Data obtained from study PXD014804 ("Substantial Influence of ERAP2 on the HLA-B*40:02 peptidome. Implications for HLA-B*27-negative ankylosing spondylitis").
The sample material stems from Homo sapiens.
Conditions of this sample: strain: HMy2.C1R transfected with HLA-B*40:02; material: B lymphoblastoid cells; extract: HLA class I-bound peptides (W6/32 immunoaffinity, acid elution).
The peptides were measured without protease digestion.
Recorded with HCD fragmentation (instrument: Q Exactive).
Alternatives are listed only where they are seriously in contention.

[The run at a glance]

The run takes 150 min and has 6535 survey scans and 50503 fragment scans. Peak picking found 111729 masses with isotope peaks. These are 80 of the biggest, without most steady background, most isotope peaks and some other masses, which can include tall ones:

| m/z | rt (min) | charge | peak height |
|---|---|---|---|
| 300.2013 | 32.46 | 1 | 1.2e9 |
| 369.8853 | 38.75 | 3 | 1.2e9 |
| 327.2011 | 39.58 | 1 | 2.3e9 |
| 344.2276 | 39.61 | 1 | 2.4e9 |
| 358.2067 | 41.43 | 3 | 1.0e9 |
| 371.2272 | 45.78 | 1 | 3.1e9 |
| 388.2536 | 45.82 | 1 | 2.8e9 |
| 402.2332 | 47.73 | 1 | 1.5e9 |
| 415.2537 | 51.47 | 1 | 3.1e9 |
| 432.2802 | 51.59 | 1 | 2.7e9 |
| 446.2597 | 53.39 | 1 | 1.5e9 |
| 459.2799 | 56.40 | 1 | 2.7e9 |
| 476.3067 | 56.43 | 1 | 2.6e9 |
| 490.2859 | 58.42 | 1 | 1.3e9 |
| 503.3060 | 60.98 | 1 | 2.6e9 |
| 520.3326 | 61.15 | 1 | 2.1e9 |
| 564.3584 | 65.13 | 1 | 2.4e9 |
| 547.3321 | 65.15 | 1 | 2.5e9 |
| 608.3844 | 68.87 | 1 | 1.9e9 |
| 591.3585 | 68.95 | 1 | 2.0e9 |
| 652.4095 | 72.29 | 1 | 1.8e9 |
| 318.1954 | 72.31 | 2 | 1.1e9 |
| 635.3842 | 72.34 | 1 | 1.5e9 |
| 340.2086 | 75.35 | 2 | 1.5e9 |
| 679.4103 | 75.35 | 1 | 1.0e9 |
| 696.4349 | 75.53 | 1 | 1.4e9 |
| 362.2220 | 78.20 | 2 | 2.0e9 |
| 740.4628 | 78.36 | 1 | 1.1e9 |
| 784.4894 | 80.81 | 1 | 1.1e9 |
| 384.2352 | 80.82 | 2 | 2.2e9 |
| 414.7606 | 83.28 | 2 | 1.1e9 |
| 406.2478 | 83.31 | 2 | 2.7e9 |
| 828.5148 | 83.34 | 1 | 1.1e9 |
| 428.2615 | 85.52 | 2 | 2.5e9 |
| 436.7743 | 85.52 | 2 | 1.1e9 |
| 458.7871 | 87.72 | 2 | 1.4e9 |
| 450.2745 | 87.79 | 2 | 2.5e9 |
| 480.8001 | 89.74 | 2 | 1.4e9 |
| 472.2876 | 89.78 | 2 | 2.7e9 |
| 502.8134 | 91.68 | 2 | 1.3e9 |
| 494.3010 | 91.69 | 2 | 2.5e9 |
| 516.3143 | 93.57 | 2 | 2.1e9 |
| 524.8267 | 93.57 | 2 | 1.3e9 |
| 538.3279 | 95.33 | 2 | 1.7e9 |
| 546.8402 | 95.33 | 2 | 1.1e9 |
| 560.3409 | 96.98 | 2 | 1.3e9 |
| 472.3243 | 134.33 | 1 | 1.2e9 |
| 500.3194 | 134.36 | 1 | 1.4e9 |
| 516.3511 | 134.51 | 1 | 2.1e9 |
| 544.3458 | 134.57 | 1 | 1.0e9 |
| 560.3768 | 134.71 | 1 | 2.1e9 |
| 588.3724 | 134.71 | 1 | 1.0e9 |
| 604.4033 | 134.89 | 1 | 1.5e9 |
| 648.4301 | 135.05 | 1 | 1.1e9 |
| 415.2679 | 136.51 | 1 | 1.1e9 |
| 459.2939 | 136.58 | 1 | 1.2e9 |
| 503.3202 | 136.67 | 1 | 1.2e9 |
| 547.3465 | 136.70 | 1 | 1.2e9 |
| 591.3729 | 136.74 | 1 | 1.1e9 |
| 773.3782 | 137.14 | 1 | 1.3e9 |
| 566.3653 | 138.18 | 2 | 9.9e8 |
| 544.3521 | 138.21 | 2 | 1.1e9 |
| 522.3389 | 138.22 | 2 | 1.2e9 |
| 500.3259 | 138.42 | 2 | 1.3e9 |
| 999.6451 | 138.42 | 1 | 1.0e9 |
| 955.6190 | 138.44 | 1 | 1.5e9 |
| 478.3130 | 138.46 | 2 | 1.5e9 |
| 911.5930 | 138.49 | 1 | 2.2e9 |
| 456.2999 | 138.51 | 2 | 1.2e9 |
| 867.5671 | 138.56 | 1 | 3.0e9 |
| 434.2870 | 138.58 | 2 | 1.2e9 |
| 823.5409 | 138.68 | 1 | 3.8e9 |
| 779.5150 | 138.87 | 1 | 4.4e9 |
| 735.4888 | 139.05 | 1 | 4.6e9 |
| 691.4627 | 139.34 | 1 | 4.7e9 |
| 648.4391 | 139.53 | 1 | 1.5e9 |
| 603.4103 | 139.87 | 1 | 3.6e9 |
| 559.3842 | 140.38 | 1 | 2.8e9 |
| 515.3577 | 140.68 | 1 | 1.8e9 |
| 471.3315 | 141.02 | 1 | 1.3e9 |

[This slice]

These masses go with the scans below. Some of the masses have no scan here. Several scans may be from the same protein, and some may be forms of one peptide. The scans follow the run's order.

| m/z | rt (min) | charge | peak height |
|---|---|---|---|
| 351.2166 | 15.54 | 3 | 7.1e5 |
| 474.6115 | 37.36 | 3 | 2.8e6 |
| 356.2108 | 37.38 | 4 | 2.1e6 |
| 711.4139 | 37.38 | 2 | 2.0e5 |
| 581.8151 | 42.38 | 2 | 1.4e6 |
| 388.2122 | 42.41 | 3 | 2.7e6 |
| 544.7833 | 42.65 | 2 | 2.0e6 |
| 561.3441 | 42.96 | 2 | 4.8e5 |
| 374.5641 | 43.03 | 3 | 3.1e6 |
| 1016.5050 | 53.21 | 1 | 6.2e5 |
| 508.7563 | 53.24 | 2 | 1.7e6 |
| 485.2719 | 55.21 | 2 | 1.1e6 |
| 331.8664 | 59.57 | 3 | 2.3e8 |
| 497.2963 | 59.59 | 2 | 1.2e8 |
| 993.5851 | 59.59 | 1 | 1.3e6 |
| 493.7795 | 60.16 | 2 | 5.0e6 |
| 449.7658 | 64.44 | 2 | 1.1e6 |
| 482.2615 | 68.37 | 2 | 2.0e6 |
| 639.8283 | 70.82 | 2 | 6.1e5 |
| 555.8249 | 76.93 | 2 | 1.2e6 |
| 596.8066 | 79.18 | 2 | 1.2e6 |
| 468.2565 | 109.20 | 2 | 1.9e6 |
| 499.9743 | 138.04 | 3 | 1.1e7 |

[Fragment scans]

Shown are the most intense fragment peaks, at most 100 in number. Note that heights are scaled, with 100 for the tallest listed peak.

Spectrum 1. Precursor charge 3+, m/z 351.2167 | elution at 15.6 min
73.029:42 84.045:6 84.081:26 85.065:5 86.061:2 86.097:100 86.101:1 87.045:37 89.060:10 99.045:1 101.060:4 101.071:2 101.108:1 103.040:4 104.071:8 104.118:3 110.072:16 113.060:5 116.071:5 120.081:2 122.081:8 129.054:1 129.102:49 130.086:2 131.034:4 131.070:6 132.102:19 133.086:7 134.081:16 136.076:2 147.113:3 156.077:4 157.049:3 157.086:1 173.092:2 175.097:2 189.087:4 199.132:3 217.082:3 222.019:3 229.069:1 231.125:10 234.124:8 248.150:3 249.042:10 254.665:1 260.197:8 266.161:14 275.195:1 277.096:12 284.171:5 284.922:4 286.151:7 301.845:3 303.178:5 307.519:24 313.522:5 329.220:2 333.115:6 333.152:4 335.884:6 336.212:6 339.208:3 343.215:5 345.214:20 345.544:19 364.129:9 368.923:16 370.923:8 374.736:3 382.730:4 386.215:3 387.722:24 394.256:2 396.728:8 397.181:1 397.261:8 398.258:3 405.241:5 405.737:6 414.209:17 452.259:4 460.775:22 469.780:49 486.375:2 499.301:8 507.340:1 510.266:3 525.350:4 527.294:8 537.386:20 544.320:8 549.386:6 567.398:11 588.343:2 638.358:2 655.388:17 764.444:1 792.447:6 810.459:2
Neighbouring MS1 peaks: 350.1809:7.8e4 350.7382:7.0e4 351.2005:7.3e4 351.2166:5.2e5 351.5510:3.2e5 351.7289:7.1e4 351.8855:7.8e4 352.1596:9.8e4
Sequences that fit: {"REQLKHKL": 0.99}
Assignments:
84.045	imm(E-18)
84.081	imm(K-17)
86.097	imm(L/I)
101.071	imm(Q)
101.108	imm(K)
110.072	imm(H)
132.102	y1
199.132	y3^2+
254.665	y4-17^2+
260.197	y2
286.151	b2
345.214	precursor-18^3+
345.544	precursor-17^3+
386.215	a3
387.722	b6-18^2+
394.256	int KHK
396.728	b6^2+
397.181	b3-17
414.209	b3
452.259	b7-17^2+
460.775	b7^2+
499.301	a4
507.340	y4-18
510.266	b4-17
525.350	y4
527.294	b4
638.358	b5-17
655.388	b5
792.447	b6

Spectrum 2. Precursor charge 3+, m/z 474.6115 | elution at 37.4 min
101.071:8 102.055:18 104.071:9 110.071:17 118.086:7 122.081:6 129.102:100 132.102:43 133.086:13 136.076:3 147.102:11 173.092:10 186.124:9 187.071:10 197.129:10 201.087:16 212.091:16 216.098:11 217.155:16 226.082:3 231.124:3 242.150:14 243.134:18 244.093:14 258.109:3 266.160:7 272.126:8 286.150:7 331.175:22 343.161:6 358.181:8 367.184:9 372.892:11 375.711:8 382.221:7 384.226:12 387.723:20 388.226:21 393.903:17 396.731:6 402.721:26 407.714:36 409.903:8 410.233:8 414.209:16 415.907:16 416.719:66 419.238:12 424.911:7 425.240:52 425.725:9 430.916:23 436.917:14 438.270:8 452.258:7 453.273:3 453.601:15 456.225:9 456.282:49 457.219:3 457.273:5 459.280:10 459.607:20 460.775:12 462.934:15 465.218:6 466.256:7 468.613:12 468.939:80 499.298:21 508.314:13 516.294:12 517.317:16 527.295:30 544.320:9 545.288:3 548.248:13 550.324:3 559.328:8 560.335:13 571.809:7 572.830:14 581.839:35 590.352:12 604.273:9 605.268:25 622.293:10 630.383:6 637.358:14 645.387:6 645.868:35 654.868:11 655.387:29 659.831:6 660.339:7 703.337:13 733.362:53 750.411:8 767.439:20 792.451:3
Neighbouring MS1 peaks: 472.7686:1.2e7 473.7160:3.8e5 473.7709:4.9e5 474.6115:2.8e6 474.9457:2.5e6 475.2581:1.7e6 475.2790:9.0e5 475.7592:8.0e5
Compared with scan 1, this peptide measures about 370.18 Da heavier. Recurring here: scan 1's b2, b3, b4, b5, b6, b6^2+, b7^2+ and y1. Shifted by that mass, divided by the ion's charge: that scan's y2 to 630.383 (y5 here), y3^2+ to 384.226 (y6^2+ here).
Sequences that fit: {"REQLKHKLEQL": 0.99}
Assignments:
101.071	imm(Q)
102.055	imm(E)
110.071	imm(H)
132.102	y1
242.150	y2-18
243.134	y2-17
286.150	b2
375.711	y6-17^2+
384.226	y6^2+
387.723	b6-18^2+
396.731	b6^2+
414.209	b3
452.258	b7-17^2+
460.775	b7^2+
468.613	precursor-18^3+
468.939	precursor-17^3+
499.298	a4
508.314	b8-18^2+
517.317	b8^2+
527.295	b4
560.335	y9-17^2+
572.830	b9-18^2+
581.839	b9^2+
630.383	y5
637.358	b10-17^2+
645.868	b10^2+
655.387	b5
750.411	y6-17
767.439	y6
792.451	b6

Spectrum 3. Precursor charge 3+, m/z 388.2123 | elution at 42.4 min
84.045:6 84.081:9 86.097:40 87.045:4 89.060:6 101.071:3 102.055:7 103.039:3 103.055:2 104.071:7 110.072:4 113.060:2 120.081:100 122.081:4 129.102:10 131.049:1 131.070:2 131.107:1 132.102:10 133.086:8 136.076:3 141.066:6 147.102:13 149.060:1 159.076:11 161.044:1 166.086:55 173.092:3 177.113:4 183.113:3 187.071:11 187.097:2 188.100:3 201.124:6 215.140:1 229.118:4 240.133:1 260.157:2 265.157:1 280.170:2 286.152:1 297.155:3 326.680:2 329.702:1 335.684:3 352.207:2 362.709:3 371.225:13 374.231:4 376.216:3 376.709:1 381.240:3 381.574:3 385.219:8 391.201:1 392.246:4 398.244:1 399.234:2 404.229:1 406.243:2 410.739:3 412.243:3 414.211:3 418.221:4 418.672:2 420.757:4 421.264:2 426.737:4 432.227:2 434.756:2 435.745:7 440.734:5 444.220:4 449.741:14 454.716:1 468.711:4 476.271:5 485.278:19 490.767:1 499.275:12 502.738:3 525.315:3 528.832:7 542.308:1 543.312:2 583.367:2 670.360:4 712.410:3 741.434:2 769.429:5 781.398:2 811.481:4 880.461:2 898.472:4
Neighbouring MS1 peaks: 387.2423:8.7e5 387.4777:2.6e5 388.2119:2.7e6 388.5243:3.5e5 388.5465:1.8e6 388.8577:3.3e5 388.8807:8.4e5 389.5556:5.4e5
Sequences that fit: {"GEARKQVEVF": 0.99}
Assignments:
84.045	imm(E-18)
84.081	imm(K-17)
101.071	imm(Q)
102.055	imm(E)
120.081	imm(F)
159.076	a2
166.086	y1
187.071	b2
201.124	int VE-28
229.118	int VE
265.157	y2
326.680	b6-18^2+
335.684	b6^2+
376.216	b7-18^2+
376.709	b7-17^2+
385.219	b7^2+
414.211	b4
440.734	b8-18^2+
449.741	b8^2+
490.767	b9-17^2+
499.275	b9^2+
542.308	b5
670.360	b6
741.434	a7
769.429	b7
880.461	b8-18
898.472	b8

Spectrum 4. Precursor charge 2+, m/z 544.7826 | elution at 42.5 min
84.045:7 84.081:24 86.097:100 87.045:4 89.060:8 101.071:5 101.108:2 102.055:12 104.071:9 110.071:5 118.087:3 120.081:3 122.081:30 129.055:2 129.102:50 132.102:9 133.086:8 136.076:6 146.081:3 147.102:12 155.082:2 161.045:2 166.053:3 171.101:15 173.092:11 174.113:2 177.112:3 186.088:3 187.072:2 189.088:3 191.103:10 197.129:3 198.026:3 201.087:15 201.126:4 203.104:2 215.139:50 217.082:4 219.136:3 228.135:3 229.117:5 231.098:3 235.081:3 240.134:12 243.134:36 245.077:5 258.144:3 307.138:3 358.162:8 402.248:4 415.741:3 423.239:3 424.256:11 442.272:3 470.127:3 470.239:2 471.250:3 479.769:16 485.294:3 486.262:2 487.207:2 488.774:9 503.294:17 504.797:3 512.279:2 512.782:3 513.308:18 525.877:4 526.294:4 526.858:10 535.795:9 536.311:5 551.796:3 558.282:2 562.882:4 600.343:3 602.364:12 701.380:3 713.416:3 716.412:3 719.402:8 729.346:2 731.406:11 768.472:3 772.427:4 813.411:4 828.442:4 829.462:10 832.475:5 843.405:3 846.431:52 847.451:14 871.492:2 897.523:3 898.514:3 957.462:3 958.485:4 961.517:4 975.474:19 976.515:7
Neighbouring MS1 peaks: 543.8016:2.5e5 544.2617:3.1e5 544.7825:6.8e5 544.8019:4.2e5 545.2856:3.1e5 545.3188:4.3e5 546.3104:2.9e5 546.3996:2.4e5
Sequences that fit: {"IEDEVTRQV": 0.85}
Assignments:
84.045	imm(E-18)
86.097	imm(L/I)
101.071	imm(Q)
102.055	imm(E)
118.087	y1
215.139	a2
228.135	y2-18
229.117	y2-17
243.134	b2
358.162	b3
402.248	y3
486.262	y4-17
487.207	b4
503.294	y4
602.364	y5
731.406	y6
846.431	y7
957.462	y8-18
975.474	y8

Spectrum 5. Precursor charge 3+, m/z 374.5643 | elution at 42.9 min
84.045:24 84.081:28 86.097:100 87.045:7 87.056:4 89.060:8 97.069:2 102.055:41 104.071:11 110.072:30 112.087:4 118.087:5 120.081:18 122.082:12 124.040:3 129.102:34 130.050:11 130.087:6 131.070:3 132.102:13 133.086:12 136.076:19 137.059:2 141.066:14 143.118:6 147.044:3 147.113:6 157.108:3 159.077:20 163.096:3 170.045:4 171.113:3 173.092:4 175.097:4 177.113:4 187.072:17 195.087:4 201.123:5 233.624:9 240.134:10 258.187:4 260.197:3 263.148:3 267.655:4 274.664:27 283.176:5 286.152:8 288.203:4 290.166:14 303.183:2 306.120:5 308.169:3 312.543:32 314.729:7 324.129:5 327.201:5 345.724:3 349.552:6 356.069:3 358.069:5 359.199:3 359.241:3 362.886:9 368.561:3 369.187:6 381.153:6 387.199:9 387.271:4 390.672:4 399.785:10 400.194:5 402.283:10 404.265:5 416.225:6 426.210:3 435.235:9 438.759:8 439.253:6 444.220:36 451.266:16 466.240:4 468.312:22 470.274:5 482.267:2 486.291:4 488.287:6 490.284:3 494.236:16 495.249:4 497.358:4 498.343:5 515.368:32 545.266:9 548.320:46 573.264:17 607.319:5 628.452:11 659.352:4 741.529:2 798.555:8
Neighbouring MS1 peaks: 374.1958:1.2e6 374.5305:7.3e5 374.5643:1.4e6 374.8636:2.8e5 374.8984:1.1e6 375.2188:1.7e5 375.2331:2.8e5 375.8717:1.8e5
Sequences that fit: {"GEHGLIIRVK": 0.99}
Assignments:
84.045	imm(E-18)
84.081	imm(K-17)
86.097	imm(L/I)
102.055	imm(E)
110.072	imm(H)
112.087	imm(R-17)
129.102	y1-18
130.087	y1-17
147.113	y1
159.077	a2
187.072	b2
258.187	y4^2+
306.120	b3-18
312.543	y8^3+
314.729	y5^2+
324.129	b3
368.561	precursor-18^3+
381.153	b4
399.785	y7^2+
402.283	y3
438.759	b8^2+
466.240	a5
468.312	y8^2+
488.287	b9^2+
494.236	b5
497.358	y4-18
498.343	y4-17
515.368	y4
607.319	b6
628.452	y5
741.529	y6
798.555	y7

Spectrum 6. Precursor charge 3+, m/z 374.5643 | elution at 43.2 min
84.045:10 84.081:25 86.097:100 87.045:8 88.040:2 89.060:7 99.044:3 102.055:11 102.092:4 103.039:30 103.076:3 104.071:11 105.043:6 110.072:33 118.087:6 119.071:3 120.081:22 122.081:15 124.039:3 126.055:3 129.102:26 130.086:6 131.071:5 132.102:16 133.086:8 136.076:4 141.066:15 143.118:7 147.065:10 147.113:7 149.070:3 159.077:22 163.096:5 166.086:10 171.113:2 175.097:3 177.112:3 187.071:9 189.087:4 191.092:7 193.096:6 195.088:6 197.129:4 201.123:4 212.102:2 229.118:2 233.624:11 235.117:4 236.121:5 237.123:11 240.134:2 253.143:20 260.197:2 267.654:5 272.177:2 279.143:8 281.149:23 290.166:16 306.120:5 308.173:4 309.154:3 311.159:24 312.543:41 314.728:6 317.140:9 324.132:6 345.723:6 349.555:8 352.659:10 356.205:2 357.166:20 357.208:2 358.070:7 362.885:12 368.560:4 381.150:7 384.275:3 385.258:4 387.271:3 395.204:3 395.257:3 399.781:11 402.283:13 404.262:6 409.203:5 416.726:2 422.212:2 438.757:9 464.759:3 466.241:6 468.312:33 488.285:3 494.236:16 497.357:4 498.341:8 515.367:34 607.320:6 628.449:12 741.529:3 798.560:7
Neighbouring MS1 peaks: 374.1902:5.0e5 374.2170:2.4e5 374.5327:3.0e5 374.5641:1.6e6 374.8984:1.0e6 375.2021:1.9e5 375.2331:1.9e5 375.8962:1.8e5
The same precursor as scan 5 and at about the same time. The peaks in common include that scan's y4, y5, y5^2+, y6, y7, y7^2+, y8^2+ and y8^3+.
Sequences that fit: {"GEHGLIIRVK": 0.99}
Assignments:
84.045	imm(E-18)
84.081	imm(K-17)
86.097	imm(L/I)
102.055	imm(E)
110.072	imm(H)
129.102	y1-18
130.086	y1-17
147.113	y1
159.077	a2
187.071	b2
306.120	b3-18
308.173	int HGL
312.543	y8^3+
314.728	y5^2+
324.132	b3
368.560	precursor-18^3+
381.150	b4
385.258	y3-17
399.781	y7^2+
402.283	y3
438.757	b8^2+
466.241	a5
468.312	y8^2+
488.285	b9^2+
494.236	b5
497.357	y4-18
498.341	y4-17
515.367	y4
607.320	b6
628.449	y5
741.529	y6
798.560	y7

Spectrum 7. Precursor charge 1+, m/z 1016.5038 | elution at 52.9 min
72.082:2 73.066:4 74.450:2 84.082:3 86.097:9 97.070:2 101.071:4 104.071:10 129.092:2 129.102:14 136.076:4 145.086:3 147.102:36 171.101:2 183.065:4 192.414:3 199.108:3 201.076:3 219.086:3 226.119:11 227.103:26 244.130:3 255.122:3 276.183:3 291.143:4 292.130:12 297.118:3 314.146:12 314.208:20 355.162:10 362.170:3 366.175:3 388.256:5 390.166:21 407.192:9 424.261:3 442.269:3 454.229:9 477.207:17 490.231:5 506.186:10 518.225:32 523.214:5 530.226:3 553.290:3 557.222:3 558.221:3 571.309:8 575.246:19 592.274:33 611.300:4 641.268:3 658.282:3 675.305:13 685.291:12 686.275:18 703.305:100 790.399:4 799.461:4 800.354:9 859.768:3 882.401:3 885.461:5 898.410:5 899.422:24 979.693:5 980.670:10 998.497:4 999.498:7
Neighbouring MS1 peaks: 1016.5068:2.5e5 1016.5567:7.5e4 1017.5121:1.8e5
Sequences that fit: {"PEYQGQPVV": 0.99}
Assignments:
72.082	imm(V)
101.071	imm(Q)
136.076	imm(Y)
199.108	a2
226.119	int QP
227.103	b2
292.130	int YQ
314.146	int QGQ
314.208	y3
362.170	a3
390.166	b3
442.269	y4
477.207	int YQGQ
490.231	a4
518.225	b4
558.221	b5-17
575.246	b5
675.305	a6
685.291	b6-18
686.275	b6-17
703.305	b6
800.354	b7
882.401	b8-17
899.422	b8
998.497	precursor-18

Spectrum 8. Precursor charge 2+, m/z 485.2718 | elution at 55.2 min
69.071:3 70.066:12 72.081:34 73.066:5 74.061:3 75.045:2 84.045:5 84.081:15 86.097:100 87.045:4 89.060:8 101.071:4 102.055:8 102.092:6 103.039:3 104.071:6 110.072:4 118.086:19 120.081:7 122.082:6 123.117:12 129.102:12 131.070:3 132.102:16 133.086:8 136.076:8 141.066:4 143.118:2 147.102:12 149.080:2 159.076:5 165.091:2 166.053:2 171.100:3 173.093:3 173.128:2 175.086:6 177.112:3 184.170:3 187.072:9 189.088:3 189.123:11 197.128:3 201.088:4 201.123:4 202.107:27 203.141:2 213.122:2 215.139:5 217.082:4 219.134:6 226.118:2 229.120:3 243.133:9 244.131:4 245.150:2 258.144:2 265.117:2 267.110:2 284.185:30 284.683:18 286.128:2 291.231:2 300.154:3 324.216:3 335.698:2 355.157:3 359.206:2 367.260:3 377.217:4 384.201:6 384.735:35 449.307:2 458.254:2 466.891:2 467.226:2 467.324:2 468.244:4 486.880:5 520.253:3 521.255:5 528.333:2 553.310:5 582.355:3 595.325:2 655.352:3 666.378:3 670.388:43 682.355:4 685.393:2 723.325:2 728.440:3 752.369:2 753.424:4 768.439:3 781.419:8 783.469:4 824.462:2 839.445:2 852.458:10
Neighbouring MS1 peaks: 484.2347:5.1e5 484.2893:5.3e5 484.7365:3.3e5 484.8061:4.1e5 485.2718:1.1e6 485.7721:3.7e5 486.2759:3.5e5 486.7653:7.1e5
Sequences that fit: {"ADIPREVAV": 0.98}
Assignments:
70.066	imm(P)
72.081	imm(V)
84.045	imm(E-18)
86.097	imm(L/I)
102.055	imm(E)
118.086	y1
159.076	a2
187.072	b2
189.123	y2
300.154	b3
335.698	y6^2+
553.310	b5
670.388	y6
682.355	b6
753.424	a7
781.419	b7
783.469	y7
824.462	a8
852.458	b8

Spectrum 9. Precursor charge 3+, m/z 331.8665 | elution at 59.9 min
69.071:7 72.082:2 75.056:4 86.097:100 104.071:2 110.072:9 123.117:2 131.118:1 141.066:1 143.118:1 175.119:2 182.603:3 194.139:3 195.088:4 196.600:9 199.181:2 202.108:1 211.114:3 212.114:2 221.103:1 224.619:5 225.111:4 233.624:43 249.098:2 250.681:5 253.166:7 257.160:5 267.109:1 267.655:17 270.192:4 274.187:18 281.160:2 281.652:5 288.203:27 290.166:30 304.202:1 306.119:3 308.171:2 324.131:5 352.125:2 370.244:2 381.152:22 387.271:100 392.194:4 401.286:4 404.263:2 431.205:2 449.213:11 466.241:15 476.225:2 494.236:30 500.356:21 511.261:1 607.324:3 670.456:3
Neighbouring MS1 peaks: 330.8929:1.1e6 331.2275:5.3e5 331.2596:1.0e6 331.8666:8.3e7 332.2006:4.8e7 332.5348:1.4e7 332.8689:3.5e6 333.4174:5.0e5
Compared with scan 5, the neutral mass is about 128.09 Da lighter. The peaks in common include that scan's b3, b4, b5 and b6. Shifted by that mass, divided by the ion's charge: scan 5's y3 to 274.187 (y2 here), y4 to 387.271 (y3 here), y4^2+ to 194.139 (y3^2+ here), y5 to 500.356 (y4 here), y5^2+ to 250.681 (y4^2+ here).
Sequences that fit: {"GEHGLIIRV": 0.99}
Assignments:
72.082	imm(V)
86.097	imm(L/I)
110.072	imm(H)
194.139	y3^2+
195.088	int HG
249.098	int EH-18
250.681	y4^2+
257.160	y2-17
267.109	int EH
270.192	int IR
274.187	y2
306.119	b3-18
308.171	int HGL
324.131	b3
370.244	y3-17
381.152	b4
387.271	y3
404.263	y7^2+
466.241	a5
476.225	b5-18
494.236	b5
500.356	y4
607.324	b6
670.456	y6

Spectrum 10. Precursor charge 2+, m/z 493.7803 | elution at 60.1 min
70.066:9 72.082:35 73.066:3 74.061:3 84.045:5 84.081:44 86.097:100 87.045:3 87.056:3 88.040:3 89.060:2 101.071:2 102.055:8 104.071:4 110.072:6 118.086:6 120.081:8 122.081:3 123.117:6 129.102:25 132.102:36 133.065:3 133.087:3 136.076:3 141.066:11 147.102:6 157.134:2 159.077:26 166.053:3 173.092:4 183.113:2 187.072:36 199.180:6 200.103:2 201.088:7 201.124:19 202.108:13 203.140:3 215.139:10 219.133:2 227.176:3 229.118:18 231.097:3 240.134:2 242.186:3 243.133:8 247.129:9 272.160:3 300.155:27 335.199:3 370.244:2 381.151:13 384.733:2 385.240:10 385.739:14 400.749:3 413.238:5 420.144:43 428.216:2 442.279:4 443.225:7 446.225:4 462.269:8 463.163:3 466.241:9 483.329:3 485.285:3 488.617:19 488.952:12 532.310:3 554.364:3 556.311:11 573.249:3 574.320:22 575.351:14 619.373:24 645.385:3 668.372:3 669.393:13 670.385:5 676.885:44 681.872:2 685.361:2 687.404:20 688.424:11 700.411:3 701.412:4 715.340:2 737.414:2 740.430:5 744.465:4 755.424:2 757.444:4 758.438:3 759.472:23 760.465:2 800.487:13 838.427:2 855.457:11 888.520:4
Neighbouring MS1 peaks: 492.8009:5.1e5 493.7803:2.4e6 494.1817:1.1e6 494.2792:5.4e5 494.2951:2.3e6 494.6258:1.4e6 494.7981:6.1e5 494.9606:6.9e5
Sequences that fit: {"GELLKQADL": 0.99}
Assignments:
84.045	imm(E-18)
84.081	imm(K-17)
86.097	imm(L/I)
88.040	imm(D)
101.071	imm(Q)
102.055	imm(E)
132.102	y1
159.077	a2
187.072	b2
229.118	y2-18
247.129	y2
272.160	a3
300.155	b3
335.199	b6^2+
370.244	int LKQ
400.749	y7^2+
413.238	b4
428.216	y4-18
443.225	int KQAD
446.225	y4
483.329	int LLKQ
556.311	y5-18
574.320	y5
669.393	b6
687.404	y6
740.430	b7
800.487	y7
838.427	b8-17
855.457	b8

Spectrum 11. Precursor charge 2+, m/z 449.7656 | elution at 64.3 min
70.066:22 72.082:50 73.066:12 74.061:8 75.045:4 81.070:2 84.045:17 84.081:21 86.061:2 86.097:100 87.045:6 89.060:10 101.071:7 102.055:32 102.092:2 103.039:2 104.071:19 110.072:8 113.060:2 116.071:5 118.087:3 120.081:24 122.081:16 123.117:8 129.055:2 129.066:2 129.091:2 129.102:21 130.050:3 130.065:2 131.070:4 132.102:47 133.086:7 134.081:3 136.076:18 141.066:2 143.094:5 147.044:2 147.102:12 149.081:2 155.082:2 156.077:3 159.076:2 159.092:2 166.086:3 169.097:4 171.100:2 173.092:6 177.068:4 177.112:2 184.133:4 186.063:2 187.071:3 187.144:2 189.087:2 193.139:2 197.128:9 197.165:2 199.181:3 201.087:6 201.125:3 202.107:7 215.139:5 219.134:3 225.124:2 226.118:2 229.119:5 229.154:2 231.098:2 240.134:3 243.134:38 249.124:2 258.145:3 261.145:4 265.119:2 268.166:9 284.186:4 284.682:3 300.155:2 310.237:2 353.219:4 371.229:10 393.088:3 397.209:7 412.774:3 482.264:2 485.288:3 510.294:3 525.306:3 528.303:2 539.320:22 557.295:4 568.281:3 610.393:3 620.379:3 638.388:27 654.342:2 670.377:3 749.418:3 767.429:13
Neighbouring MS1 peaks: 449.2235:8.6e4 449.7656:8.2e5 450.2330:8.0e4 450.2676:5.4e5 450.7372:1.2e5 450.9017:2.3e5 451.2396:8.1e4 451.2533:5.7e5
Sequences that fit: {"KELPAVEL": 0.95}
Assignments:
70.066	imm(P)
72.082	imm(V)
84.045	imm(E-18)
84.081	imm(K-17)
86.097	imm(L/I)
102.055	imm(E)
132.102	y1
169.097	int PA
201.125	int VE-28
229.119	int VE
240.134	b2-18
243.134	y2-18
258.145	b2
261.145	y2
268.166	int PAV
300.155	int AVE
353.219	b3-18
371.229	b3
397.209	int PAVE
510.294	y5-18
528.303	y5
539.320	b5
610.393	a6
620.379	b6-18
638.388	b6
749.418	b7-18
767.429	b7

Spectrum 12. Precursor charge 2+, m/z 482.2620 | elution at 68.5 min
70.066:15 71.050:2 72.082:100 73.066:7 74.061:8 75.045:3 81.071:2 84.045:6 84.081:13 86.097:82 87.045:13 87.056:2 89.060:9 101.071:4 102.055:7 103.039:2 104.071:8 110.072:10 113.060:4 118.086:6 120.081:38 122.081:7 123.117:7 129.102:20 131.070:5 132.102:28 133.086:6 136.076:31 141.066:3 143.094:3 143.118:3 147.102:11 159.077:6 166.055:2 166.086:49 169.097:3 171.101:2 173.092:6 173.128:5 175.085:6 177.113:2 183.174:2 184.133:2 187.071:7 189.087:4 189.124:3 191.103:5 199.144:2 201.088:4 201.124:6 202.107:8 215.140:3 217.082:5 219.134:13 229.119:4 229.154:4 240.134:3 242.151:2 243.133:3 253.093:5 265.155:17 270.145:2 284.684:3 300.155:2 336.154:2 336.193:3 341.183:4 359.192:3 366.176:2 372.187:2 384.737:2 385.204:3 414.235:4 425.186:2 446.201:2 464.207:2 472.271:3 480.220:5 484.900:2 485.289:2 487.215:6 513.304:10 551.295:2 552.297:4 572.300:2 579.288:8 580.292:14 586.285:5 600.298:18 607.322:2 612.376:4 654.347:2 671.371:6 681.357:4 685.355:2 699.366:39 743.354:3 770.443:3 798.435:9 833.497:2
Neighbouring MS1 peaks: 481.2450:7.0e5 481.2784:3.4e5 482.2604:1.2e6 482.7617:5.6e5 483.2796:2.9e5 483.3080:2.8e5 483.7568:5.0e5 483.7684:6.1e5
Sequences that fit: {"GEKGDIVVF": 0.99}
Assignments:
72.082	imm(V)
84.045	imm(E-18)
84.081	imm(K-17)
86.097	imm(L/I)
102.055	imm(E)
120.081	imm(F)
159.077	a2
166.086	y1
187.071	b2
199.144	int VV
201.124	int DI-28
229.119	int DI
265.155	y2
341.183	b7-18^2+
372.187	b4
414.235	int KGDI
487.215	b5
572.300	a6
600.298	b6
671.371	a7
681.357	b7-18
699.366	b7
770.443	a8
798.435	b8

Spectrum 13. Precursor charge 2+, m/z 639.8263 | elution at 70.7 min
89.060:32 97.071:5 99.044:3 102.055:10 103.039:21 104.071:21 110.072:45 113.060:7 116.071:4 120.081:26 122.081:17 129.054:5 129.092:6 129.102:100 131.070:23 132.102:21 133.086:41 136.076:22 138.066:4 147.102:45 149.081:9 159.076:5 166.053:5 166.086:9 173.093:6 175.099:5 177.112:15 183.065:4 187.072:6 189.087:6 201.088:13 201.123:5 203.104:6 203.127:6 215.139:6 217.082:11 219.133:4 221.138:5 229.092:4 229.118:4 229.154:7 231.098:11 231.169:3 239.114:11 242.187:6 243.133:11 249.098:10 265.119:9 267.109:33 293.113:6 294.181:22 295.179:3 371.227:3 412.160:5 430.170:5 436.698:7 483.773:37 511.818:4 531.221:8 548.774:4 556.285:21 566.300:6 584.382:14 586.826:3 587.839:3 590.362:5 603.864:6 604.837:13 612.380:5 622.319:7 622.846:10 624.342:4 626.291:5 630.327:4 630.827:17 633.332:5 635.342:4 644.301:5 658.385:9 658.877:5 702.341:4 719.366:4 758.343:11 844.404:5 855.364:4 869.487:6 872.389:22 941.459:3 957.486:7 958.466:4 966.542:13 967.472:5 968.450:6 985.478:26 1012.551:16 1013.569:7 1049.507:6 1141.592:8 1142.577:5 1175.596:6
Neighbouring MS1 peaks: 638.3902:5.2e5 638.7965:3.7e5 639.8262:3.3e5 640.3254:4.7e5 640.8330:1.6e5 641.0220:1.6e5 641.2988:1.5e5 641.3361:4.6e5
Sequences that fit: {"HEYTINNLKF": 0.99}
Assignments:
102.055	imm(E)
110.072	imm(H)
120.081	imm(F)
136.076	imm(Y)
166.086	y1
239.114	a2
249.098	b2-18
267.109	b2
294.181	y2
412.160	b3-18
430.170	b3
436.698	b7^2+
531.221	b4
548.774	b9-17^2+
626.291	b5-18
630.827	precursor-18^2+
635.342	y5
644.301	b5
758.343	b6
855.364	b7-17
872.389	b7
967.472	b8-18
968.450	b8-17
985.478	b8
1012.551	y8
1141.592	y9

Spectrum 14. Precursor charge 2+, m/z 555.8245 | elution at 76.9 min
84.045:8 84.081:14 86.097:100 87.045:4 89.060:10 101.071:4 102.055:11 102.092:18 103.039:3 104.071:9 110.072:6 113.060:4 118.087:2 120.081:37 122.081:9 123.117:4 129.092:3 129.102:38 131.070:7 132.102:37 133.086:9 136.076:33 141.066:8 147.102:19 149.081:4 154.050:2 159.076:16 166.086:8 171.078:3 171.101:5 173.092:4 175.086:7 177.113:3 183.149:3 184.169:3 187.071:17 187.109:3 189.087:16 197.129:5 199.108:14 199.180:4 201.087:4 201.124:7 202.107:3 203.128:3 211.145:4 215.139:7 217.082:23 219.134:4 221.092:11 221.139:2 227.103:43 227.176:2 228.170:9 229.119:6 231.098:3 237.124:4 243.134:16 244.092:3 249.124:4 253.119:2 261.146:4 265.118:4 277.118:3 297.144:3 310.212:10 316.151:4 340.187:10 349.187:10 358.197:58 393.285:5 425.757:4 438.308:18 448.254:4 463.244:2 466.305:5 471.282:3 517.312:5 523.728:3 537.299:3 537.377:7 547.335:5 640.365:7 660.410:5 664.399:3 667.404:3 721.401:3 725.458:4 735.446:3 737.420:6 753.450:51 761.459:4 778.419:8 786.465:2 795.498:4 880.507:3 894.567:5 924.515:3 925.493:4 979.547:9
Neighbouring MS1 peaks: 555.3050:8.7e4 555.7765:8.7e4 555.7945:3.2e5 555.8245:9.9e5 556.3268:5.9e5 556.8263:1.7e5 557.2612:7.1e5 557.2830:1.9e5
Sequences that fit: {"SEVKPVLPEL": 0.99}
Assignments:
84.045	imm(E-18)
84.081	imm(K-17)
86.097	imm(L/I)
102.055	imm(E)
132.102	y1
189.087	a2
217.082	b2
243.134	y2-18
261.146	y2
310.212	int PVL
316.151	b3
340.187	y3-18
358.197	y3
425.757	b8^2+
438.308	int KPVL
471.282	y4
640.365	b6
667.404	y6
725.458	a7
735.446	b7-18
753.450	b7
795.498	y7
894.567	y8
979.547	b9

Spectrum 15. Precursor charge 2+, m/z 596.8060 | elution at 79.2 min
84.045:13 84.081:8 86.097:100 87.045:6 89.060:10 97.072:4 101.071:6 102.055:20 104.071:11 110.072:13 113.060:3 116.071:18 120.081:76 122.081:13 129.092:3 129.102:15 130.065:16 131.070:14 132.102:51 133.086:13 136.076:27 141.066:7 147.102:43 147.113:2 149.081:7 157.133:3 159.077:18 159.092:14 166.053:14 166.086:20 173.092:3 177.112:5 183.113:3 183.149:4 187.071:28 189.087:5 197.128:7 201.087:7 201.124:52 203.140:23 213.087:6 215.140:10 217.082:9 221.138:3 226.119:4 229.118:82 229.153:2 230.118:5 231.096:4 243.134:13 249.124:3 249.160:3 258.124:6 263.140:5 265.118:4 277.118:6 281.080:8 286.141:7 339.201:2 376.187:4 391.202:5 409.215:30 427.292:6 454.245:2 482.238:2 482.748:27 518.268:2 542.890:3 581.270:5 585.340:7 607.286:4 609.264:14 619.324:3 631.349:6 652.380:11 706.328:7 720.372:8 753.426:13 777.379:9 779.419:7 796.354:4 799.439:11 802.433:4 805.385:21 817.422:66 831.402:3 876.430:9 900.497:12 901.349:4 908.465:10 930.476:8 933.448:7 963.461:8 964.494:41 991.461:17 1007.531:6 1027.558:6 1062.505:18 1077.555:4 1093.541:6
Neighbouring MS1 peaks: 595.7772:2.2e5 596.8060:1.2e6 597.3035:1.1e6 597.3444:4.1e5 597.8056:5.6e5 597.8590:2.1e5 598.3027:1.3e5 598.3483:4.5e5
Sequences that fit: {"VEFPLRGLDM[Oxidation]": 0.99}
Assignments:
84.045	imm(E-18)
86.097	imm(L/I)
102.055	imm(E)
120.081	imm(F)
166.053	y1
201.124	a2
217.082	y2-64
229.118	b2
249.124	int EF-28
277.118	int EF
281.080	y2
286.141	int GLD
376.187	b3
409.215	y7^2+
482.748	y8^2+
607.286	y5
652.380	int PLRGLD
720.372	y6
753.426	y7-64
799.439	b7
817.422	y7
900.497	y8-64
964.494	y8
1027.558	b9
1093.541	y9

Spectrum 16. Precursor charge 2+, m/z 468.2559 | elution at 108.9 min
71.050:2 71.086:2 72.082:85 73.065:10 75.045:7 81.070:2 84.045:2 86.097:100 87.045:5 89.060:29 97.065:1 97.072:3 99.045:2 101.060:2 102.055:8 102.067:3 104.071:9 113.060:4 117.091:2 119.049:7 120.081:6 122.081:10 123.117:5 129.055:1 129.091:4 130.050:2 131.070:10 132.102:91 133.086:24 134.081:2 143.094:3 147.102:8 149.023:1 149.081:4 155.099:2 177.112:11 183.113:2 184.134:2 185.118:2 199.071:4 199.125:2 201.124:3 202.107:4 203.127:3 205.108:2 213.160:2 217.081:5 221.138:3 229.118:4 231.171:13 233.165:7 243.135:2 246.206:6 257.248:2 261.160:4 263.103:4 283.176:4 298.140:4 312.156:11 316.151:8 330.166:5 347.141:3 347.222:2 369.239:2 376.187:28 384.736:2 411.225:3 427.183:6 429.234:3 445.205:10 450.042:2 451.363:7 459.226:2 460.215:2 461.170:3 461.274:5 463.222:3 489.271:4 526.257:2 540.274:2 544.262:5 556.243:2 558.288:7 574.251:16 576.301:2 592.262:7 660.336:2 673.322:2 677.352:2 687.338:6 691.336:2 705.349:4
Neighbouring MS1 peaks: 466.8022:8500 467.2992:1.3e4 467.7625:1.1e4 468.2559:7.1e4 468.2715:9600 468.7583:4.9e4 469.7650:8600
Sequences that fit: unassigned

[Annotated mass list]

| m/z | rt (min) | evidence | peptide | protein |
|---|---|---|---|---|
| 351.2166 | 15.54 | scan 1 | REQLKHKL | MYC |
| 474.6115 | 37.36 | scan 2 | REQLKHKLEQL | MYC |
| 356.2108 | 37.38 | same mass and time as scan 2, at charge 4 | REQLKHKLEQL | MYC |
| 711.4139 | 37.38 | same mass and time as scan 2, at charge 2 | REQLKHKLEQL | MYC |
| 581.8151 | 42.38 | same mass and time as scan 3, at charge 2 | GEARKQVEVF | PSME2 |
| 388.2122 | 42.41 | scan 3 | GEARKQVEVF | PSME2 |
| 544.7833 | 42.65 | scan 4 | IEDEVTRQV | MACF1 (or a close relative) |
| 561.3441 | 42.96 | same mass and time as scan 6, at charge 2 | GEHGLIIRVK | NRDC |
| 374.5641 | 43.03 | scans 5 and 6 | GEHGLIIRVK | NRDC |
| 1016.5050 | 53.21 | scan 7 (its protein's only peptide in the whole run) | PEYQGQPVV | CBLL1 (rests on one peptide) |
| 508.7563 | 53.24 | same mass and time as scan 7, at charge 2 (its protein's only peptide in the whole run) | PEYQGQPVV | CBLL1 (rests on one peptide) |
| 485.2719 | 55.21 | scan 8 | ADIPREVAV | SACS |
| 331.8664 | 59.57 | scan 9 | GEHGLIIRV | NRDC |
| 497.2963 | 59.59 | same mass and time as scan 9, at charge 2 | GEHGLIIRV | NRDC |
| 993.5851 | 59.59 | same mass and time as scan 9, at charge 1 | GEHGLIIRV | NRDC |
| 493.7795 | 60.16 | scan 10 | GELLKQADL | CCT6A (or a close relative) |
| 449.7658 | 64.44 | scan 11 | KELPAVEL | USP3 |
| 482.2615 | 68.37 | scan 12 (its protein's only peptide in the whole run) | GEKGDIVVF | DHX32 (rests on one peptide) |
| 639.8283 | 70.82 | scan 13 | HEYTINNLKF | HAGH |
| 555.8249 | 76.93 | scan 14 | SEVKPVLPEL | WASHC2A (or a close relative) |
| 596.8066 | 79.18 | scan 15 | VEFPLRGLDM[Oxidation] | USP3 |
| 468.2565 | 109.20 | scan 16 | unknown | - |
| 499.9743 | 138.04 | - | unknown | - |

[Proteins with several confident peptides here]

- Scans 1 and 2: 2 peptides of Myc proto-oncogene protein (MYC, P01106). These scans cover residues 439-449 of its 454 residues.
- Scans 5, 6 and 9: 2 peptides of Nardilysin (NRDC, O43847). These scans cover residues 755-764 of its 1151 residues.
- Scans 11 and 15: 2 peptides of Ubiquitin carboxyl-terminal hydrolase 3 (USP3, Q9Y6I4). These scans cover residues 188-195 and 428-437 of its 520 residues.